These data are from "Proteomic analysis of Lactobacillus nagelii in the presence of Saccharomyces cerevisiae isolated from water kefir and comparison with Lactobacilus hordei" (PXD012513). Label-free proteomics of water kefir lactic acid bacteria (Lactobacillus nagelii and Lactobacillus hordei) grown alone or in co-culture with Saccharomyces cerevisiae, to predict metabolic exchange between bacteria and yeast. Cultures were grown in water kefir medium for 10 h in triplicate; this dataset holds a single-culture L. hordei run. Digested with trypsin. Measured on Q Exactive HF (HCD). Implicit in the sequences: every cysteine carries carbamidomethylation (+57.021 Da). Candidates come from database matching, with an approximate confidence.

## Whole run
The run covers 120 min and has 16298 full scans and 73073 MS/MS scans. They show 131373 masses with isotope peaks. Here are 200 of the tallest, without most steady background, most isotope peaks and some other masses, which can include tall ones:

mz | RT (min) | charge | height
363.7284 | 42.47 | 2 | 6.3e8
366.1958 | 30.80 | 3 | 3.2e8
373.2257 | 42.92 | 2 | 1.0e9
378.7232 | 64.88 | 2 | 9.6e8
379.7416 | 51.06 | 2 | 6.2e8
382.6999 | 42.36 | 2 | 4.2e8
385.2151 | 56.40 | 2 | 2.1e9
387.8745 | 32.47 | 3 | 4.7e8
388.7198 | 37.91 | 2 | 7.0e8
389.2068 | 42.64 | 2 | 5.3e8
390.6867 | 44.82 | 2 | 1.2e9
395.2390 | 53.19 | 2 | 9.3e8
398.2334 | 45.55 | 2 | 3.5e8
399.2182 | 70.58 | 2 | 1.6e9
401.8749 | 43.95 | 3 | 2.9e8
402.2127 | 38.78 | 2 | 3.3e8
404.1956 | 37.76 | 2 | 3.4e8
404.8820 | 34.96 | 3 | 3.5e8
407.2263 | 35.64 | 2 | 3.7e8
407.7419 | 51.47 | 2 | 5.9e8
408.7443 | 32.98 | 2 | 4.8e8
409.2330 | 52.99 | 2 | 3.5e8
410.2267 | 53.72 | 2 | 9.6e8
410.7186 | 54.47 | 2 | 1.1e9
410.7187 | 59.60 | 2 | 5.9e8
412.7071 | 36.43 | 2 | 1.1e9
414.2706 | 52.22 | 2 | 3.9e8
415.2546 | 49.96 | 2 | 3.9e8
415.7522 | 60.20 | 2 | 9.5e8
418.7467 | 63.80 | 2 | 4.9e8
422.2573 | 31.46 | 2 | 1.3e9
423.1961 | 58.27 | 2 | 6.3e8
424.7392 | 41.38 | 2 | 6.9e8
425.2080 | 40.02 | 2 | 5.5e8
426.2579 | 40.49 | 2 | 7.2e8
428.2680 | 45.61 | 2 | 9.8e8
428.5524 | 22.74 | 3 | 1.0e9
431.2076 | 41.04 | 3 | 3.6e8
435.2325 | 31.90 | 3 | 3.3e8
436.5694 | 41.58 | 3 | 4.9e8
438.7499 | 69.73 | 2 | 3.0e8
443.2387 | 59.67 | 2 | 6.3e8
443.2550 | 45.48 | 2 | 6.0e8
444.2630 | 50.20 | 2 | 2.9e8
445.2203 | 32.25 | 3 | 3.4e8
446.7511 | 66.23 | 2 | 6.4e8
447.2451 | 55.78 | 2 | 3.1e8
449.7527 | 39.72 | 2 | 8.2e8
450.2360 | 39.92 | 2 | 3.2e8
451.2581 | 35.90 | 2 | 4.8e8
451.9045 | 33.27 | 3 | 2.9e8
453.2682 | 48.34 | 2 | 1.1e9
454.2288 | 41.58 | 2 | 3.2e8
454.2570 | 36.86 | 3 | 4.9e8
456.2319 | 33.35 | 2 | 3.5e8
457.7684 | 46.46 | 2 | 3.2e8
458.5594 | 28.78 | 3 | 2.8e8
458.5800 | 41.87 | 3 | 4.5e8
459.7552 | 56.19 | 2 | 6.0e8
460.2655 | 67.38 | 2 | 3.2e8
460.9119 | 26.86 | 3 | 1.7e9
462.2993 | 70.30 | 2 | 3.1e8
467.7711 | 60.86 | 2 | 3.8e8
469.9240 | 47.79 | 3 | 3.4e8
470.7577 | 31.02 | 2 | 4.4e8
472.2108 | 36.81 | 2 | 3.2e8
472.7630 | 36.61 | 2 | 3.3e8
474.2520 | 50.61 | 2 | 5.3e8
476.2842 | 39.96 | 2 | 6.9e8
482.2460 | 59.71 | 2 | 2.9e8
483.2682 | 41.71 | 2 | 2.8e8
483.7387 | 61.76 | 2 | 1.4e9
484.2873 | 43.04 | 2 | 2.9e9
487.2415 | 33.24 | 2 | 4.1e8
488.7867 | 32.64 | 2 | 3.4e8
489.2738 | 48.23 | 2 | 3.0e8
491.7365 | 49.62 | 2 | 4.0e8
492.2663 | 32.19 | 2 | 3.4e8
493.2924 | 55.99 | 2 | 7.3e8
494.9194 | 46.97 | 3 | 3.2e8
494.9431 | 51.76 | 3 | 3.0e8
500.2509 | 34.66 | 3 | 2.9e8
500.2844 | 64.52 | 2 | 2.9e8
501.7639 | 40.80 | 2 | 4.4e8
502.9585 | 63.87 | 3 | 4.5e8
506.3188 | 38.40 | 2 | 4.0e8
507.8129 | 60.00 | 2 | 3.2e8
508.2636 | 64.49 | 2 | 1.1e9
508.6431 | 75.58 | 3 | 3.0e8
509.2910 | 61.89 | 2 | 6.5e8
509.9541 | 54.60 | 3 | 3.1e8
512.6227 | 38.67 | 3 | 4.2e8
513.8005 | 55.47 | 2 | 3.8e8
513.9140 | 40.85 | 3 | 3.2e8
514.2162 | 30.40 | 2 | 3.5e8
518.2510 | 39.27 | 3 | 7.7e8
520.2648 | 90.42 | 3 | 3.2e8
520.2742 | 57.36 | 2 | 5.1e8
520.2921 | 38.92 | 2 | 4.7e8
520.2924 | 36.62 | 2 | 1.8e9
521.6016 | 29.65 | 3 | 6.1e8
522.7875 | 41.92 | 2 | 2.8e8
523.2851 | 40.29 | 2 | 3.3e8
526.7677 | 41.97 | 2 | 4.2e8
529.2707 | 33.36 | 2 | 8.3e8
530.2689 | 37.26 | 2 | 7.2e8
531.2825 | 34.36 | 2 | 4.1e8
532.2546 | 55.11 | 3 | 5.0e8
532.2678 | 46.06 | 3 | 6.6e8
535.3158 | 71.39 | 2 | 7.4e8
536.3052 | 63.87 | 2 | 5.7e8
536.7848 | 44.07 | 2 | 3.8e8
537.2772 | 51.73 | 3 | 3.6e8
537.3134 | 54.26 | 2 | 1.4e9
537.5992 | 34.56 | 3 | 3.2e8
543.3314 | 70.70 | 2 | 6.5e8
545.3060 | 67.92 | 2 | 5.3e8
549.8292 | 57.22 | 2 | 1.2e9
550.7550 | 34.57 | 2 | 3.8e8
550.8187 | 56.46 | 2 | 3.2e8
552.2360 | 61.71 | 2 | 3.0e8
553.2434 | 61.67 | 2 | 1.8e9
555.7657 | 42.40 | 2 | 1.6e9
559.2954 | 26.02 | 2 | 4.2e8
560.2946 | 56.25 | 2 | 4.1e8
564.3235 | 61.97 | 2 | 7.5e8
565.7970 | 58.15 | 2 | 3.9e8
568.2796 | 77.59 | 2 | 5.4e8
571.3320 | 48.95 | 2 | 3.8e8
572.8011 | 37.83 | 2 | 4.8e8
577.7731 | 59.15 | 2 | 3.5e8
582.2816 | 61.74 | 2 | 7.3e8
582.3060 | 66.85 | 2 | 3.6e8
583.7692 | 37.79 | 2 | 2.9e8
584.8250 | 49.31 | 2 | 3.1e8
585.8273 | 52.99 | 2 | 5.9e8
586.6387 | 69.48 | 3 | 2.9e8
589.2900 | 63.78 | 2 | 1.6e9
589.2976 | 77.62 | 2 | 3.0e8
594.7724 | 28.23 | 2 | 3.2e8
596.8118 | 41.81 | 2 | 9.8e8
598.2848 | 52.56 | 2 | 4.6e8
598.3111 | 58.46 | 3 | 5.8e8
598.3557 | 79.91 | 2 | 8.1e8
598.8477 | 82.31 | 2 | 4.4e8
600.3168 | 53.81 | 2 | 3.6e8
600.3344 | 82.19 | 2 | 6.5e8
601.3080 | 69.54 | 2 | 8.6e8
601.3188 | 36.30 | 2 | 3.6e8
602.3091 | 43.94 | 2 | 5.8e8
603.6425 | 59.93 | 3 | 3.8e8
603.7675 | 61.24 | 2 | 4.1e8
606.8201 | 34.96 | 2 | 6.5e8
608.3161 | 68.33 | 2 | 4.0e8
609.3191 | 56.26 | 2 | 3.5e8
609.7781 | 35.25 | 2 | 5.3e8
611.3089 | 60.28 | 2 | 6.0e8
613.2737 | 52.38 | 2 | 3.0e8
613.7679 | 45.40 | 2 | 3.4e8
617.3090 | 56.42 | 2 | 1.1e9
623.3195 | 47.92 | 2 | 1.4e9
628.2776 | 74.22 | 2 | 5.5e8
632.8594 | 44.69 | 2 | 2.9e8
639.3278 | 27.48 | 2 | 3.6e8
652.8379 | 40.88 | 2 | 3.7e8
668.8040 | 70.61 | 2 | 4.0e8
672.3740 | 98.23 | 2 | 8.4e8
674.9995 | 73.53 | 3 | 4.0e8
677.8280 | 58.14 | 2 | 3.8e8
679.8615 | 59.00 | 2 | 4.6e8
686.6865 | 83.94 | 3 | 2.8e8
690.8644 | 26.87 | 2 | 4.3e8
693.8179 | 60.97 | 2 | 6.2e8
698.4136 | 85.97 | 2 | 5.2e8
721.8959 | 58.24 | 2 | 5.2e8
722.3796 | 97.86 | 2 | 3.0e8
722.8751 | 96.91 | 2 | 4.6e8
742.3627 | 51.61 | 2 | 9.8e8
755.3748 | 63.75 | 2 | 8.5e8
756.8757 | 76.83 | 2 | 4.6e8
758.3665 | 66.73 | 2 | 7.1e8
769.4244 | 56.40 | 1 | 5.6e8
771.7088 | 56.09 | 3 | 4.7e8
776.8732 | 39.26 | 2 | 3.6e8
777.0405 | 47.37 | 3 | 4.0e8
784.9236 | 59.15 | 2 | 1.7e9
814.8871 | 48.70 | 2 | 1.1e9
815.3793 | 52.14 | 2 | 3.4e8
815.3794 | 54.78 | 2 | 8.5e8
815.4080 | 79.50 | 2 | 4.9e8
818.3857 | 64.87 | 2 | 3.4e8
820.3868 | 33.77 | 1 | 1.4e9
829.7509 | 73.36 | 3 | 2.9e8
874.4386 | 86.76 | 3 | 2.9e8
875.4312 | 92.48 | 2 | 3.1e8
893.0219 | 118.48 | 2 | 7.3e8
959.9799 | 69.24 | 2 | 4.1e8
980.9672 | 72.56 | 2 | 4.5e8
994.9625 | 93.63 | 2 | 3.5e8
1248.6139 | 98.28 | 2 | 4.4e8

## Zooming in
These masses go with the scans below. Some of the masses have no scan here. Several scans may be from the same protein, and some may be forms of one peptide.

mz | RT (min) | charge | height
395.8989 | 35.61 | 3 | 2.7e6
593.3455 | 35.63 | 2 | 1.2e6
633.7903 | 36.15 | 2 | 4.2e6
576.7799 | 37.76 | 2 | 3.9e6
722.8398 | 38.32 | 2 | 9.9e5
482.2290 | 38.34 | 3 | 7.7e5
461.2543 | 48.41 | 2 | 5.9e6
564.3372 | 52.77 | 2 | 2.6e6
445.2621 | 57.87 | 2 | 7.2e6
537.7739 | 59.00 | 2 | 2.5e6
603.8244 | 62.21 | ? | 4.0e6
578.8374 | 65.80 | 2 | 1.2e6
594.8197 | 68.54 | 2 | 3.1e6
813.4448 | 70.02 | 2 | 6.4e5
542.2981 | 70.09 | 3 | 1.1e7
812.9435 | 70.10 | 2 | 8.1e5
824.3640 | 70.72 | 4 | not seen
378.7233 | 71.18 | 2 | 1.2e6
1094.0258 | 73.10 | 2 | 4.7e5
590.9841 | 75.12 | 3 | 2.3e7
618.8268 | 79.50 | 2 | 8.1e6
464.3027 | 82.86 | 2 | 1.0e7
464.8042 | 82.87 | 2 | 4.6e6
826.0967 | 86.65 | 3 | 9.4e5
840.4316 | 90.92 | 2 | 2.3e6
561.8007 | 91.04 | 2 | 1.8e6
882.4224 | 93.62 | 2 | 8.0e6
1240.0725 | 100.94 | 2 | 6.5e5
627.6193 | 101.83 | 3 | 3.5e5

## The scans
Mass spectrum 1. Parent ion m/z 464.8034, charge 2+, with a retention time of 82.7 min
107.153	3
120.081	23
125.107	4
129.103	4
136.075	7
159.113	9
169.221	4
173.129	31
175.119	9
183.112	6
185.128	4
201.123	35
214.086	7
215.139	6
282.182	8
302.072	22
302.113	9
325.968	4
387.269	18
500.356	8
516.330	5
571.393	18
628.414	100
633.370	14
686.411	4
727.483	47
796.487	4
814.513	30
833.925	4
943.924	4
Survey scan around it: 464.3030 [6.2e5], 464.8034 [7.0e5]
Peak annotations: y1 +R (175.119), y3 +LV (387.269), y4 +I (500.356), y5 +A (571.393), y6 +G (628.414), y7 +V (727.483), y8 +S (814.513), b2 +LS (201.123), b2-H2O (183.112), b3-H2O (282.182), a2 (173.129), internal-AI (185.128)
Possible peptides:
- LSVGAILVR as its M+1 isotope - almost certain, 99%
Protein: ComE operon protein 2 (BSQ49_07295, A0A3S6QQP0, Liquorilactobacillus hordei)

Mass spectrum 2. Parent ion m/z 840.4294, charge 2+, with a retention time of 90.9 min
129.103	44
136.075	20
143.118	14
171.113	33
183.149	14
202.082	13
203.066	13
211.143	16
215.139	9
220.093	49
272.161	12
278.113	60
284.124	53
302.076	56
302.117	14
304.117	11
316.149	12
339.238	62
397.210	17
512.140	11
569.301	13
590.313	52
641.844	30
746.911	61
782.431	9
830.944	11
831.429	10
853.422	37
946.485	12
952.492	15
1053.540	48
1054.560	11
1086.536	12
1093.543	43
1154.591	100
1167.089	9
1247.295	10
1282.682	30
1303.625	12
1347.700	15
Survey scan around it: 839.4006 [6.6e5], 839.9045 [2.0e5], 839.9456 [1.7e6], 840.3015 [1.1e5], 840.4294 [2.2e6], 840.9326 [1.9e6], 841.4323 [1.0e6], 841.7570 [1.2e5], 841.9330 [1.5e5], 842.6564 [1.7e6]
Peak annotations: y2 +NS (220.093), y5 +KEI (590.313), y8 +ENI (946.485), y9 +F (1093.543), b2 +VA (171.113), b3 +T (272.161), y2-H2O (202.082), y2-NH3 (203.066), y3-NH3 (316.149), b6-H2O (569.301), a2 (143.118), precursor-H2O^2 (831.429), internal-TDS (304.117)
Possible peptides:
- VATDSLFENIKEINS - almost certain, 99%
Protein: ComE operon protein 2 (BSQ49_07295, A0A3S6QQP0, Liquorilactobacillus hordei)
Probable co-eluting peptide: DAPLKTTVTGLEMFR, 2+, precursor 839.95. Ions: b3 (284.124), b4 (397.210), y7 (853.422), y8 (952.492), y9 (1053.540), y10 (1154.591), y11 (1282.682)

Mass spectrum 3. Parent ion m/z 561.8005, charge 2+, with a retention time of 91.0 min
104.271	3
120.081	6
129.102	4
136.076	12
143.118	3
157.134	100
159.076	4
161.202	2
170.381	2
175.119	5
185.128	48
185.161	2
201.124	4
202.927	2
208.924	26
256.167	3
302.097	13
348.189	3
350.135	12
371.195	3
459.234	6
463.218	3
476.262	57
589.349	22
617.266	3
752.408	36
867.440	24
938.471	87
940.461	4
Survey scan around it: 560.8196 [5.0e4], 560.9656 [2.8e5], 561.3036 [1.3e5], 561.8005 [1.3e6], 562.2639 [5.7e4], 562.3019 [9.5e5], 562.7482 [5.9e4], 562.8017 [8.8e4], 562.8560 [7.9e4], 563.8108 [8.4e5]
Peak annotations: y1 +R (175.119), y4 +PGF (476.262), y5 +L (589.349), y6 +Y (752.408), y7 +D (867.440), y8 +A (938.471), b2 +AI (185.128), b3 +A (256.167), b4 +D (371.195), y4-NH3 (459.234), a2 (157.134), internal-ADY (350.135), internal-IADY (463.218), F immonium (120.081), Y immonium (136.076)
Possible peptides:
- AIADYLPGFR - almost certain, 99%
Protein: NAD-dependent dehydratase (BSQ49_09885, A0A3S6QQY5, Liquorilactobacillus hordei)

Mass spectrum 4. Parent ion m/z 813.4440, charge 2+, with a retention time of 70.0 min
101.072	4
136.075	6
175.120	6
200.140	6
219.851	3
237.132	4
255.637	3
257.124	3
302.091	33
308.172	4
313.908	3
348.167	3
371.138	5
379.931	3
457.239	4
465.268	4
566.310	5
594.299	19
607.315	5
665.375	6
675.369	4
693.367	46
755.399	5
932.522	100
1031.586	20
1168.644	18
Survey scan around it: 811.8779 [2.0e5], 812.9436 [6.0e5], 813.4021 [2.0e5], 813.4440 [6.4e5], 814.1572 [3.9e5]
Peak annotations: y1 +R (175.120), y8 (932.522), y9 +V (1031.586), y10 +H (1168.644), b4 (457.239), b5 +H (594.299), b6 +V (693.367), a6 (665.375), internal-HV (237.132), internal-QQ (257.124), Q immonium (101.072)
Possible peptides:
- LSQQHVPIEFVTAR as its M+1 isotope - highly likely, 90%
Protein: GTP pyrophosphokinase (BSQ49_03285, A0A3S6QNV0, Liquorilactobacillus hordei)

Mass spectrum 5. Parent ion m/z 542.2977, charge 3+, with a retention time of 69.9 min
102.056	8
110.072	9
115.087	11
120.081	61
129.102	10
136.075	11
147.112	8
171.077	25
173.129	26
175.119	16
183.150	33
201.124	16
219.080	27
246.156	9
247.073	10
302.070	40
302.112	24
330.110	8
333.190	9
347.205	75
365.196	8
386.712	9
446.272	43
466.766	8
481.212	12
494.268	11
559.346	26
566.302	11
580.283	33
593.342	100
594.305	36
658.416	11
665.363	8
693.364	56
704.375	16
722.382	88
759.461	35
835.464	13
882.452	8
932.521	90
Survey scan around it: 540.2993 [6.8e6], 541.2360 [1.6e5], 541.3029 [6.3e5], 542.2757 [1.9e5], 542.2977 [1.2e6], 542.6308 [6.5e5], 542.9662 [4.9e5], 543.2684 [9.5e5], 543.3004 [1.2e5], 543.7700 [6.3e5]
Peak annotations: y1 +R (175.119), y2 +A (246.156), y3 +T (347.205), y4 +V (446.272), y5 +F (593.342), y6 +E (722.382), y7 +I (835.464), y8 +P (932.521), y8^2 (466.766), b2 +LS (201.124), b5 +QQH (594.305), b6 +V (693.364), y6-H2O (704.375), b7-H2O^2 (386.712), a2 (173.129), a5 (566.302), internal-QHV (365.196), internal-SQQH (481.212), E immonium (102.056), H immonium (110.072), F immonium (120.081)
Possible peptides:
- LSQQHVPIEFVTAR - almost certain, 99%
Protein: GTP pyrophosphokinase (BSQ49_03285, A0A3S6QNV0, Liquorilactobacillus hordei)

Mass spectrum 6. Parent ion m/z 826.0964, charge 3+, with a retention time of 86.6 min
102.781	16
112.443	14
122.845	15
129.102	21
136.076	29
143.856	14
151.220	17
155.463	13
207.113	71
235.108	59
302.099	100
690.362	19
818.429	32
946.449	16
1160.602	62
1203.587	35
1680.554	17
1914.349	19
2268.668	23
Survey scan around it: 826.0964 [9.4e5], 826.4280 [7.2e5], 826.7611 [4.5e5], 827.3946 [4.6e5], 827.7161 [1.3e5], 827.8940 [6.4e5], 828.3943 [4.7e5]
Peak annotations: y6 (690.362), y7 +Q (818.429), y11 (1203.587), b2 +AY (235.108), b10 (1160.602), y1-H2O (129.102), a2 (207.113), Y immonium (136.076)
Possible peptides:
- AYLNNDRVTLIDGNVQDSDLLK - about even, 60%
- something else - about even, 40%
Protein: NAD-dependent dehydratase (BSQ49_09885, A0A3S6QQY5, Liquorilactobacillus hordei), if the peptide is right

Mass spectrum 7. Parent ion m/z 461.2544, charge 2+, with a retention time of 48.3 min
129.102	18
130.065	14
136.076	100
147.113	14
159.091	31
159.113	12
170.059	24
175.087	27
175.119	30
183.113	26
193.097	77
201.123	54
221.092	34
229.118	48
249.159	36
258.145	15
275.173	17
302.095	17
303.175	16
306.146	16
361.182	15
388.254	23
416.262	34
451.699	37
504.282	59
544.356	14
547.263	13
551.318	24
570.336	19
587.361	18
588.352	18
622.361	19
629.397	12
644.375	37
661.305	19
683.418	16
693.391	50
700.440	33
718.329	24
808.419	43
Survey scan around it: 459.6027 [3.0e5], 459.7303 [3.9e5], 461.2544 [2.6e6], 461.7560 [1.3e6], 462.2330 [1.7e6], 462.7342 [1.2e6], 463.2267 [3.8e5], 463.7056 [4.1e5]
Peak annotations: y1 +K (147.113), y2 +Q (275.173), y3 +L (388.254), y4 +Y (551.318), y5 +A (622.361), y6 +A (693.391), y7 +D (808.419), b2 +LD (229.118), y1-H2O (129.102), y2-NH3 (258.145), a2 (201.123), internal-AAY (306.146), Y immonium (136.076)
Possible peptides:
- LDAAYLQK - almost certain, 99%
Protein: ComE operon protein 2 (BSQ49_07295, A0A3S6QQP0, Liquorilactobacillus hordei)

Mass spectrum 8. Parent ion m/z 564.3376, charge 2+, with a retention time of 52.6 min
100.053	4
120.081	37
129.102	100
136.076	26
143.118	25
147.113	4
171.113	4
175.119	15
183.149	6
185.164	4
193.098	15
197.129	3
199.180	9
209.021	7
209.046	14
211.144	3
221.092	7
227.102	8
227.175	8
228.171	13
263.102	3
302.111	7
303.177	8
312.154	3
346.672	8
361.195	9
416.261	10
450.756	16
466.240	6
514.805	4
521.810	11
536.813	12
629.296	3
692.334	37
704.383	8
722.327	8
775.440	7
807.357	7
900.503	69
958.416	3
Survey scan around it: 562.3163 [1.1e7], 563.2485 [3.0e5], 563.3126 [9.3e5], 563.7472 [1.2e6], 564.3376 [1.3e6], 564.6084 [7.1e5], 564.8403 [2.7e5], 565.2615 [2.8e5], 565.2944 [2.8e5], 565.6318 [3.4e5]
Peak annotations: y1 +K (147.113), y6 (704.383), y8 +PV (900.503), y8^2 (450.756), y9^2 +K (514.805), b2 +VK (228.171), y1-H2O (129.102), b2-NH3 (211.144), internal-PVD (312.154)
Possible peptides:
- VKPVDSILEK - more likely than not, 75%
- something else - less likely, 25%
Protein: GTP pyrophosphokinase (BSQ49_03285, A0A3S6QNV0, Liquorilactobacillus hordei), if the peptide is right

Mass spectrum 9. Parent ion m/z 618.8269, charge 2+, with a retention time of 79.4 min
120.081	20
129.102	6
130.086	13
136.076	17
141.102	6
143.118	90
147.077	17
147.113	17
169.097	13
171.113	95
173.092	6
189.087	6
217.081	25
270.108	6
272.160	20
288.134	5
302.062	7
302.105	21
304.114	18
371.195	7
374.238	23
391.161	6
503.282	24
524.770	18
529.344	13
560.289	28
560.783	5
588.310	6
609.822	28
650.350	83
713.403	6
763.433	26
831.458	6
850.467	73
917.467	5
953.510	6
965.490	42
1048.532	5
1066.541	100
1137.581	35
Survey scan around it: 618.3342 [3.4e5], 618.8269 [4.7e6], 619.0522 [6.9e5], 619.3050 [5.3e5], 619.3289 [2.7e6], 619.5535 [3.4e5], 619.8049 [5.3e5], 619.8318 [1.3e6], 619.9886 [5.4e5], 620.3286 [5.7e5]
Against scan 2, this peptide measures about 443.20 Da lighter. Recurring here: that scan's b2 and b3. Moved by the same mass: scan 2's y5 to 147.113 (y1 here), y8 to 503.282 (y4 here), y9 to 650.350 (y5 here).
Peak annotations: y1 +K (147.113), y3 +NI (374.238), y4 +E (503.282), y5 +F (650.350), y6 +L (763.433), y7 +S (850.467), y8 +D (965.490), y9 +T (1066.541), y10 +A (1137.581), b2 +VA (171.113), b3 +T (272.160), y1-H2O (129.102), y1-NH3 (130.086), y9-H2O (1048.532), y9-H2O^2 (524.770), y10-H2O^2 (560.289), y10-NH3^2 (560.783), a2 (143.118), precursor-H2O^2 (609.822), internal-AT (173.092), internal-TD-CO (189.087), internal-TD (217.081), internal-TDS (304.114), internal-FEN (391.161), F immonium (120.081)
Possible peptides:
- VATDSLFENIK - almost certain, 99%
Protein: ComE operon protein 2 (BSQ49_07295, A0A3S6QQP0, Liquorilactobacillus hordei)

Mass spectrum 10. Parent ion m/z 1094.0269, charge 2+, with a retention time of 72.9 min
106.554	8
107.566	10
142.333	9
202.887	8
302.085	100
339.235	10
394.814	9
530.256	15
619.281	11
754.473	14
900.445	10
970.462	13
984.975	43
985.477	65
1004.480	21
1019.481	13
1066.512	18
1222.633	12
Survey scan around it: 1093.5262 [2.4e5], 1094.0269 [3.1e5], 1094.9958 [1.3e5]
Peak annotations: -
Possible peptides: no peptide assigned

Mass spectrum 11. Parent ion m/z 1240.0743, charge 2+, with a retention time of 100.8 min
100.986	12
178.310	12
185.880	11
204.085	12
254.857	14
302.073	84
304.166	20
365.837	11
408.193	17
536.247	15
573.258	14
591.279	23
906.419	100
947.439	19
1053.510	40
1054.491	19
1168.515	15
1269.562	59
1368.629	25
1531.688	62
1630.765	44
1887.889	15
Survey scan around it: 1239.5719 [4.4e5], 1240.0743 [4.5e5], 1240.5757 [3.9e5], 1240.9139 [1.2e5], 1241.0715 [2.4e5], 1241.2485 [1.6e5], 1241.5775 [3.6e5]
Peak annotations: y3 +CTK (408.193), y4 +Q (536.247), y7 +PCL (906.419), y9 +DF (1168.515), y10 +T (1269.562), y11 +V (1368.629), y12 +Y (1531.688), y13 +V (1630.765), b3 +FGV (304.166), b6 +ATD (591.279)
Possible peptides:
- FGVATDGAEVYVTDFPCLQCTK as its M+1 isotope - highly likely, 90%
Protein: ComE operon protein 2 (BSQ49_07295, A0A3S6QQP0, Liquorilactobacillus hordei)

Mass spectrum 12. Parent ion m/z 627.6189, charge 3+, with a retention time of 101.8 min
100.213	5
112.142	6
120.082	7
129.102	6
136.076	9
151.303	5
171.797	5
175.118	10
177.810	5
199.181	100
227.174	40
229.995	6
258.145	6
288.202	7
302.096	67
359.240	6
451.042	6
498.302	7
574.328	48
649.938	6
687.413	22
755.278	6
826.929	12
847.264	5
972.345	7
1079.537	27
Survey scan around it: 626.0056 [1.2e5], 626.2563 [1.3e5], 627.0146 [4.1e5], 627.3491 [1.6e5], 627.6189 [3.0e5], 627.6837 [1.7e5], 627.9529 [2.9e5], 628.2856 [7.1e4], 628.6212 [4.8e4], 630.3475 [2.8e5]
Peak annotations: -
Possible peptides: no confident match

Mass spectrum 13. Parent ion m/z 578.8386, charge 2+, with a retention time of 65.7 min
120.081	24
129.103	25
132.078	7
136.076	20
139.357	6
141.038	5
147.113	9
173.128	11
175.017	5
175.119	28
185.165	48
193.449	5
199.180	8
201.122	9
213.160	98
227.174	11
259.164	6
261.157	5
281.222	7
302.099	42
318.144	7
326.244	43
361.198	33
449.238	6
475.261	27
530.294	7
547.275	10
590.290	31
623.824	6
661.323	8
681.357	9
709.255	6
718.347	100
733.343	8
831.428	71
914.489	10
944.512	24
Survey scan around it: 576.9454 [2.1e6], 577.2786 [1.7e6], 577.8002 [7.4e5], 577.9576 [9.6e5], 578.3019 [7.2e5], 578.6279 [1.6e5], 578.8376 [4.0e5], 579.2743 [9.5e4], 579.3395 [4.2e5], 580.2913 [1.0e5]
Peak annotations: y1 +R (175.119), y5 (475.261), y6 +N[Deamidated] (590.290), y7 +A (661.323), y8 +G (718.347), y9 +L (831.428), y10 +I (944.512), b2 +VL (213.160), b3 +I (326.244), a2 (185.165), internal-LI-CO (199.180), internal-LI (227.174)
Possible peptides:
- VLILGAN[Deamidated]GATAR - almost certain, 99%
Protein: NAD-dependent dehydratase (BSQ49_09885, A0A3S6QQY5, Liquorilactobacillus hordei)

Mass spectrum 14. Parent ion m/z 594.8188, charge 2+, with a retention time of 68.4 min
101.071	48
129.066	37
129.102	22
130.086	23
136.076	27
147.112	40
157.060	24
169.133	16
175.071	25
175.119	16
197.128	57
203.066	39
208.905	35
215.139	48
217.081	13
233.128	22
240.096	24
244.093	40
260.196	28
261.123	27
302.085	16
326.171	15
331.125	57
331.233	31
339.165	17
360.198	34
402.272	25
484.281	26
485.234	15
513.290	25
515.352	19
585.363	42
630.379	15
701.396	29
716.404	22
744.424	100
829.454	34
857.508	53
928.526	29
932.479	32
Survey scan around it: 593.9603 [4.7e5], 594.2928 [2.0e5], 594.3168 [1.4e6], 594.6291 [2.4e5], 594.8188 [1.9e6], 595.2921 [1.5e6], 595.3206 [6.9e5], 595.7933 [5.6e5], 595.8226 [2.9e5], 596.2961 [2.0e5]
Peak annotations: y1 +K (147.112), y2 +L (260.196), y3 +A (331.233), y4 +A (402.272), y5 +L (515.352), y6 +D (630.379), y7 +N (744.424), y8 +I (857.508), b2 +SD (203.066), b3 +Q (331.125), y1-H2O (129.102), y1-NH3 (130.086), y9-H2O^2 (484.281), a2 (175.071), Q immonium (101.071)
Possible peptides:
- SDQINDLAALK as its M+1 isotope - highly likely, 90%
Probable co-eluting peptide: YPVQLLDGQR, 2+, precursor 594.82. Ions: y1 (175.119), b2 (261.123), y3 (360.198), y6 (701.396), y7 (829.454), y8 (928.526)

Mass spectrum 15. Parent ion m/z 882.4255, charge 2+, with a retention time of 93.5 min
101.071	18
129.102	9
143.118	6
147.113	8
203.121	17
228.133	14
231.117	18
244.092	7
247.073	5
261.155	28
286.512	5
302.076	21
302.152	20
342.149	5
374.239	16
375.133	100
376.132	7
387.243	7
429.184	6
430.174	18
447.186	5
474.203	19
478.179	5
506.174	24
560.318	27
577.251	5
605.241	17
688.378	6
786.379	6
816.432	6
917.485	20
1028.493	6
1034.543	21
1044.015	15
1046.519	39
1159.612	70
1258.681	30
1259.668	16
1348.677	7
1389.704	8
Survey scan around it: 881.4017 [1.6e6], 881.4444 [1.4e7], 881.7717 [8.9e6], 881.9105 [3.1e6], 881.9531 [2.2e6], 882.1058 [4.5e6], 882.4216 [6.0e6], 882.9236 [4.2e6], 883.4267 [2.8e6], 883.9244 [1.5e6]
Peak annotations: y1 +K (147.113), y2 +N (261.155), y3 +L (374.239), y4 +W (560.318), y5 +Q (688.378), y6 +Q (816.432), y7 +T (917.485), y1-H2O (129.102), Q immonium (101.071)
Possible peptides:
- [Acetyl]-MDQM[Oxidation]VLATQQWLNK - highly likely, 85%
- [Acetyl]-M[Oxidation]DQMVLATQQWLNK - less likely, 15%
Same sequence; the site is what is uncertain.
Protein: Uncharacterized protein (BSQ50_08465, A0A3S6QWK0, Liquorilactobacillus nagelii)

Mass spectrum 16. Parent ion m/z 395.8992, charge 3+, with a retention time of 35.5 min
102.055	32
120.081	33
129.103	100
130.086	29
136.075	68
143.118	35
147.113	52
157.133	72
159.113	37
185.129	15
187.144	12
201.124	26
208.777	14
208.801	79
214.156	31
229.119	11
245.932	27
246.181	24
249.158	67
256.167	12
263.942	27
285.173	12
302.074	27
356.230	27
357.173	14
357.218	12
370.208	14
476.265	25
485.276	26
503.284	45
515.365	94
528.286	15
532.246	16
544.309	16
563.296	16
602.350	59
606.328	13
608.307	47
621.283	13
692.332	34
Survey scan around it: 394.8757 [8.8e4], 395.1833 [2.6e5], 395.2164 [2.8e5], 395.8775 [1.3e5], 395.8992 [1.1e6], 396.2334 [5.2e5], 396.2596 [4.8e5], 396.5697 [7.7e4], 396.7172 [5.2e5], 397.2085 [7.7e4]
Peak annotations: y1 +K (147.113), y2 +V (246.181), y4 +EQ (503.284), y5 +V (602.350), b3 +LKN (356.230), y1-H2O (129.103), y1-NH3 (130.086), y3-NH3 (357.218), y4-H2O (485.276), y9-NH3^2 (528.286), E immonium (102.055)
Possible peptides:
- LKNVEVEQVK - highly likely, 95%
Protein: ComE operon protein 2 (BSQ49_07295, A0A3S6QQP0, Liquorilactobacillus hordei)

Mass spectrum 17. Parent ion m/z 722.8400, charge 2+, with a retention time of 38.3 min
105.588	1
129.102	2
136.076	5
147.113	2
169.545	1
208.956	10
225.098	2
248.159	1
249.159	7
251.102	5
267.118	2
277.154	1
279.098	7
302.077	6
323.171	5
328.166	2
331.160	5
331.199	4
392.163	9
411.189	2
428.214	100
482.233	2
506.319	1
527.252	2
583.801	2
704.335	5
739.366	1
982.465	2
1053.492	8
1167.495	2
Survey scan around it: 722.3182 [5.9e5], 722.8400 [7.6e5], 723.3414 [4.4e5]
Peak annotations: y4 (482.233), y6 +KE (739.366), y8 +NE (982.465), y9 +A (1053.492), y9^2 (527.252), y10^2 +I (583.801), b2 +DY (279.098), a2 (251.102), Y immonium (136.076)
Possible peptides:
- DYIANEKESGYR - highly likely, 90%
Protein: GTP pyrophosphokinase (BSQ49_03285, A0A3S6QNV0, Liquorilactobacillus hordei)

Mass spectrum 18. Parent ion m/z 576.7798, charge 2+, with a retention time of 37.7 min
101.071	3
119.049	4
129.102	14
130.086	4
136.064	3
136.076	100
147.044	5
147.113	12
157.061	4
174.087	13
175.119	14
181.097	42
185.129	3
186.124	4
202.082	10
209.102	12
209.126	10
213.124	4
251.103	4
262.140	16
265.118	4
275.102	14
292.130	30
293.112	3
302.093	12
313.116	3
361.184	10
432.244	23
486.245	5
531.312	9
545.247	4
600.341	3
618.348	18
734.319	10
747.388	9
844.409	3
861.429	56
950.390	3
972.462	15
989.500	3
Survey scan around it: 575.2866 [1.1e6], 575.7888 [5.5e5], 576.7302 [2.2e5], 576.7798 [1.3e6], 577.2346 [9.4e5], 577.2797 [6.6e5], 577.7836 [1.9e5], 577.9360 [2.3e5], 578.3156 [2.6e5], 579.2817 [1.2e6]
Peak annotations: y1 +K (147.113), y2 +D (262.140), y4 +GL (432.244), y5 +V (531.312), y6 +S (618.348), y7 +E (747.388), y8 +N (861.429), y9 +Q (989.500), b2 +YQ (292.130), y1-H2O (129.102), y1-NH3 (130.086), y6-H2O (600.341), y8-NH3 (844.409), y9-NH3 (972.462), y9-H2O^2 (486.245), b2-NH3 (275.102), Q immonium (101.071), Y immonium (136.076)
Possible peptides:
- YQNESVGLDK - almost certain, 99%
Protein: NAD-dependent dehydratase (BSQ49_09885, A0A3S6QQY5, Liquorilactobacillus hordei)

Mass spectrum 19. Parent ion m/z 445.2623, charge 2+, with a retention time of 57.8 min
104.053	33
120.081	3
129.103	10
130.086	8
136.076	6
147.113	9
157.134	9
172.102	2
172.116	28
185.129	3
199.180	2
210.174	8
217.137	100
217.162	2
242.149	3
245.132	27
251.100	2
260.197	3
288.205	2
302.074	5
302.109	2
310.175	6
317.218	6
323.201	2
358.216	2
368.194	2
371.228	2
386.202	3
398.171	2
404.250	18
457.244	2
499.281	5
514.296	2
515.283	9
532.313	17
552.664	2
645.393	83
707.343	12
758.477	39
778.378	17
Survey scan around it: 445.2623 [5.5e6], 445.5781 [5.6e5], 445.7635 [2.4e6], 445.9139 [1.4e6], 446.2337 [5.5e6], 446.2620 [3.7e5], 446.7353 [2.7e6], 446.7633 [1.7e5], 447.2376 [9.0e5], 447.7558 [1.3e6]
Peak annotations: y1 +K (147.113), y2 +I (260.197), y3 +G (317.218), y4 +S (404.250), y5 +Q (532.313), y6 +L (645.393), y6^2 (323.201), y7 +L (758.477), b2 +ML (245.132), b3 +L (358.216), y1-H2O (129.103), y1-NH3 (130.086), y5-H2O (514.296), y5-NH3 (515.283), y7-NH3^2 (371.228), a2 (217.137), internal-LQ (242.149), internal-LQSG (386.202), M immonium (104.053)
Possible peptides:
- MLLQSGIK - almost certain, 99%
Protein: ComE operon protein 2 (BSQ49_07295, A0A3S6QQP0, Liquorilactobacillus hordei)

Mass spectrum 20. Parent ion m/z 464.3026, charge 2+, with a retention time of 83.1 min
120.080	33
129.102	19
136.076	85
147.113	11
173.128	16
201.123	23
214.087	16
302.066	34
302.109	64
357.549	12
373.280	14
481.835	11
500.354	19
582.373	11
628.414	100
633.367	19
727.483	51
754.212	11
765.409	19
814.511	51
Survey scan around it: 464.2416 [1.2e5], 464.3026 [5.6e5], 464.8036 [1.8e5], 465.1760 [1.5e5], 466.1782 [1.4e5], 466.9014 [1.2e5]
Peak annotations: y4 (500.354), y6 +GA (628.414), y7 +V (727.483), y8 +S (814.511), b2 +LS (201.123), a2 (173.128)
Possible peptides:
- LSVGAILVR - highly likely, 95%
Protein: ComE operon protein 2 (BSQ49_07295, A0A3S6QQP0, Liquorilactobacillus hordei)

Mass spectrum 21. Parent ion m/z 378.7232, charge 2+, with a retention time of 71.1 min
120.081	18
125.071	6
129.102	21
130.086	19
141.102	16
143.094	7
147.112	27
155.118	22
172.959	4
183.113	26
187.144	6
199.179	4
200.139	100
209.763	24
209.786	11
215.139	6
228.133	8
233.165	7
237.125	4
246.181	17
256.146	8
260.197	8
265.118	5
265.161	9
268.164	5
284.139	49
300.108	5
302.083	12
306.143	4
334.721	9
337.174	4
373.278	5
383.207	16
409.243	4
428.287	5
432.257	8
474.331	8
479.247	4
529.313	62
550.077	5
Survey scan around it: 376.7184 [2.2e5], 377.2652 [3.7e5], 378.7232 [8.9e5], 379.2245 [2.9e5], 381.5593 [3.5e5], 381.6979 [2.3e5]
Peak annotations: -
Possible peptides: none found

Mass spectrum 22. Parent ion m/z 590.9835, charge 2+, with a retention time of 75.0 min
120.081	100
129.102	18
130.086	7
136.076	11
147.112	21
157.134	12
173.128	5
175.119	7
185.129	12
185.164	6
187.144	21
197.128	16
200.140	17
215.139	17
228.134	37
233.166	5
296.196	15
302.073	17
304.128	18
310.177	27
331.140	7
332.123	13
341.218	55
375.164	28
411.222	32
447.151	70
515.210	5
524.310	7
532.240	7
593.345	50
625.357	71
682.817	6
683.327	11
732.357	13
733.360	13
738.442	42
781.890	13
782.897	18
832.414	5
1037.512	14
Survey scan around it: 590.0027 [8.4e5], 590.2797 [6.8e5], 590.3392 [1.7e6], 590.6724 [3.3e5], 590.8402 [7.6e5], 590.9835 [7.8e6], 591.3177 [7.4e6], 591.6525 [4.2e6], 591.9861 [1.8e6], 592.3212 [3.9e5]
Peak annotations: -
Possible peptides: unknown

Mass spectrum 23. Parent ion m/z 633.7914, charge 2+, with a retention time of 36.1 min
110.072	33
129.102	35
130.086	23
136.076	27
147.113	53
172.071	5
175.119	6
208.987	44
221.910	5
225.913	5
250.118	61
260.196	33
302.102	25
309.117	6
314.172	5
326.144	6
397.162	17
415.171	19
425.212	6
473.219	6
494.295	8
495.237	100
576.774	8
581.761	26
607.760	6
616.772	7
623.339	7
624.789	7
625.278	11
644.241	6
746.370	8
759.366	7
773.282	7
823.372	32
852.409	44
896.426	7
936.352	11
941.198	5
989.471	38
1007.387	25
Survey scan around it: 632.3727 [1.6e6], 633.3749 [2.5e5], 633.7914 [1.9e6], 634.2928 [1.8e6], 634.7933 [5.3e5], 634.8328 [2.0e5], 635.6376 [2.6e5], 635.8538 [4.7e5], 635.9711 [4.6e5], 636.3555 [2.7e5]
Peak annotations: y1 +K (147.113), y2 +L (260.196), y4 +YA (494.295), y5 +E (623.339), y7 +ND (852.409), y8 +H (989.471), y8^2 (495.237), y9^2 +Y (576.774), b3 +NYH (415.171), b5 +ND (644.241), b6 +E (773.282), b7 +Y (936.352), b8 +A (1007.387), y1-H2O (129.102), y1-NH3 (130.086), b3-H2O (397.162), a2 (250.118), precursor-H2O^2 (624.789), precursor-NH3^2 (625.278), H immonium (110.072), Y immonium (136.076)
Possible peptides:
- NYHNDEYALK - almost certain, 99%
Protein: ComE operon protein 2 (BSQ49_07295, A0A3S6QQP0, Liquorilactobacillus hordei)

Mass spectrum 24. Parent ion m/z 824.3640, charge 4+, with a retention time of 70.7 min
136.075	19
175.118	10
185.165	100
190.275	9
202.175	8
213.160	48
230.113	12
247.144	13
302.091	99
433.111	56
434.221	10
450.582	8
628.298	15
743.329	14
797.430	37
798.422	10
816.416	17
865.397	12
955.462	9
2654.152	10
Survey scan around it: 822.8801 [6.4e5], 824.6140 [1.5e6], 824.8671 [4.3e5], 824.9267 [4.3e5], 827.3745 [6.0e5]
Peak annotations: y1 +R (175.118), y3 +CV (434.221), y5 +GH (628.298), y6 +D (743.329), y8 +LV (955.462), b2 +VI (213.160), a2 (185.165), Y immonium (136.075)
Possible peptides:
- VIAGGYNGSVSGDEHCIENGCYLVDGHCVR - about even, 60%
- something else - about even, 40%
Protein: ComE operon protein 2 (BSQ49_07295, A0A3S6QQP0, Liquorilactobacillus hordei), if the peptide is right

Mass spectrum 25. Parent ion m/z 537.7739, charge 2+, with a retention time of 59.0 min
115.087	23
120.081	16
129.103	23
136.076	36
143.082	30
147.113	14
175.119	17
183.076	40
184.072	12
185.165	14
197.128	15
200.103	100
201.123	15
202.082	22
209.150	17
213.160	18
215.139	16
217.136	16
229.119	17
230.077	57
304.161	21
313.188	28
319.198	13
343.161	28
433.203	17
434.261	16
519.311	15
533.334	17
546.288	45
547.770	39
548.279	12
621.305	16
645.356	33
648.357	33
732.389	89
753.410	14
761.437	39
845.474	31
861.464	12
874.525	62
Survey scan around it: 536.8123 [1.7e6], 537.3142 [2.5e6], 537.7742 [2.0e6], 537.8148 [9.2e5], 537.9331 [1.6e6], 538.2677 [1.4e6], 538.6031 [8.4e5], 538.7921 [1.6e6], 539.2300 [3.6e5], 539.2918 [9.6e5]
Peak annotations: y1 +R (175.119), y2 +E (304.161), y3 +E (433.203), y4 +I (546.288), y5 +V (645.356), y6 +S (732.389), y7 +L (845.474), b2 +ND (230.077), b3 +L (343.161), a2 (202.082)
Possible peptides:
- NDLSVIEER - almost certain, 99%
Protein: GTP pyrophosphokinase (BSQ49_03285, A0A3S6QNV0, Liquorilactobacillus hordei)
Probable co-eluting peptide: AQLIETVATK, 2+, precursor 537.31. Ions: y1 (147.113), b2 (200.103), b3 (313.188), y3 (319.198), y5 (519.311), y6 (648.357), y7 (761.437), y8 (874.525)

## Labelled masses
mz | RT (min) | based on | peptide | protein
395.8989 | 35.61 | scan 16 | LKNVEVEQVK | ComE operon protein 2 (A0A3S6QQP0)
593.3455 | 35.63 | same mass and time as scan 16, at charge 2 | LKNVEVEQVK | ComE operon protein 2 (A0A3S6QQP0)
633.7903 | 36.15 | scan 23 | NYHNDEYALK | ComE operon protein 2 (A0A3S6QQP0)
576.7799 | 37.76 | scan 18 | YQNESVGLDK | NAD-dependent dehydratase (A0A3S6QQY5)
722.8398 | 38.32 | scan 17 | DYIANEKESGYR | GTP pyrophosphokinase (A0A3S6QNV0)
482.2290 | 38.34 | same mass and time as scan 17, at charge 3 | DYIANEKESGYR | GTP pyrophosphokinase (A0A3S6QNV0)
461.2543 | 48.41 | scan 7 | LDAAYLQK | ComE operon protein 2 (A0A3S6QQP0)
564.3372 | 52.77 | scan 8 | VKPVDSILEK (uncertain) | GTP pyrophosphokinase (A0A3S6QNV0), if the peptide is right
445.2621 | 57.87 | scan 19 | MLLQSGIK | ComE operon protein 2 (A0A3S6QQP0)
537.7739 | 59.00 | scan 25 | NDLSVIEER | GTP pyrophosphokinase (A0A3S6QNV0)
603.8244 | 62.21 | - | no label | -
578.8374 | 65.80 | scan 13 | VLILGAN[Deamidated]GATAR | NAD-dependent dehydratase (A0A3S6QQY5)
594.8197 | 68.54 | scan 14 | SDQINDLAALK as its M+1 isotope | -
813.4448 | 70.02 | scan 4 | LSQQHVPIEFVTAR as its M+1 isotope | GTP pyrophosphokinase (A0A3S6QNV0)
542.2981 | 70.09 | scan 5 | LSQQHVPIEFVTAR | GTP pyrophosphokinase (A0A3S6QNV0)
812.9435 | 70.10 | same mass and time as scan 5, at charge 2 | LSQQHVPIEFVTAR | GTP pyrophosphokinase (A0A3S6QNV0)
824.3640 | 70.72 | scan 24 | VIAGGYNGSVSGDEHCIENGCYLVDGHCVR (uncertain) | ComE operon protein 2 (A0A3S6QQP0), if the peptide is right
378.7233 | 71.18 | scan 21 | no label | -
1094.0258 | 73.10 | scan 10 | no label | -
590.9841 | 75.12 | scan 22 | no label | -
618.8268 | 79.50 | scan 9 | VATDSLFENIK | ComE operon protein 2 (A0A3S6QQP0)
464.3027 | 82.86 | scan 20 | LSVGAILVR | ComE operon protein 2 (A0A3S6QQP0)
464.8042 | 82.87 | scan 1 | LSVGAILVR as its M+1 isotope | ComE operon protein 2 (A0A3S6QQP0)
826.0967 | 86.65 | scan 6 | AYLNNDRVTLIDGNVQDSDLLK (uncertain) | NAD-dependent dehydratase (A0A3S6QQY5), if the peptide is right
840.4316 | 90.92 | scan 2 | VATDSLFENIKEINS | ComE operon protein 2 (A0A3S6QQP0)
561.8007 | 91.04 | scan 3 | AIADYLPGFR | NAD-dependent dehydratase (A0A3S6QQY5)
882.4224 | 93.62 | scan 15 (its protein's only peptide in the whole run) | [Acetyl]-MDQM[Oxidation]VLATQQWLNK (site uncertain) | Uncharacterized protein (A0A3S6QWK0) (rests on one peptide)
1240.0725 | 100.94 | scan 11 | FGVATDGAEVYVTDFPCLQCTK as its M+1 isotope | ComE operon protein 2 (A0A3S6QQP0)
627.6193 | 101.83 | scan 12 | no label | -

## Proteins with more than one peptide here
- Scans 1, 2, 7, 9, 11, 16, 19, 20 and 23: 8 peptides of ComE operon protein 2 (BSQ49_07295, A0A3S6QQP0, Liquorilactobacillus hordei). These scans cover residues 28-36, 84-113, 120-129 and 133-165 of its 165 residues. Scan 24 may belong here too.
- Scans 3, 13 and 18: 3 peptides of NAD-dependent dehydratase (BSQ49_09885, A0A3S6QQY5, Liquorilactobacillus hordei). These scans cover residues 4-15, 122-131 and 194-203 of its 214 residues. Scan 6 may belong here too.
- Scans 4, 5, 17 and 25: 3 peptides of GTP pyrophosphokinase (BSQ49_03285, A0A3S6QNV0, Liquorilactobacillus hordei). These scans cover residues 32-45 and 97-117 of its 211 residues. Scan 8 may belong here too.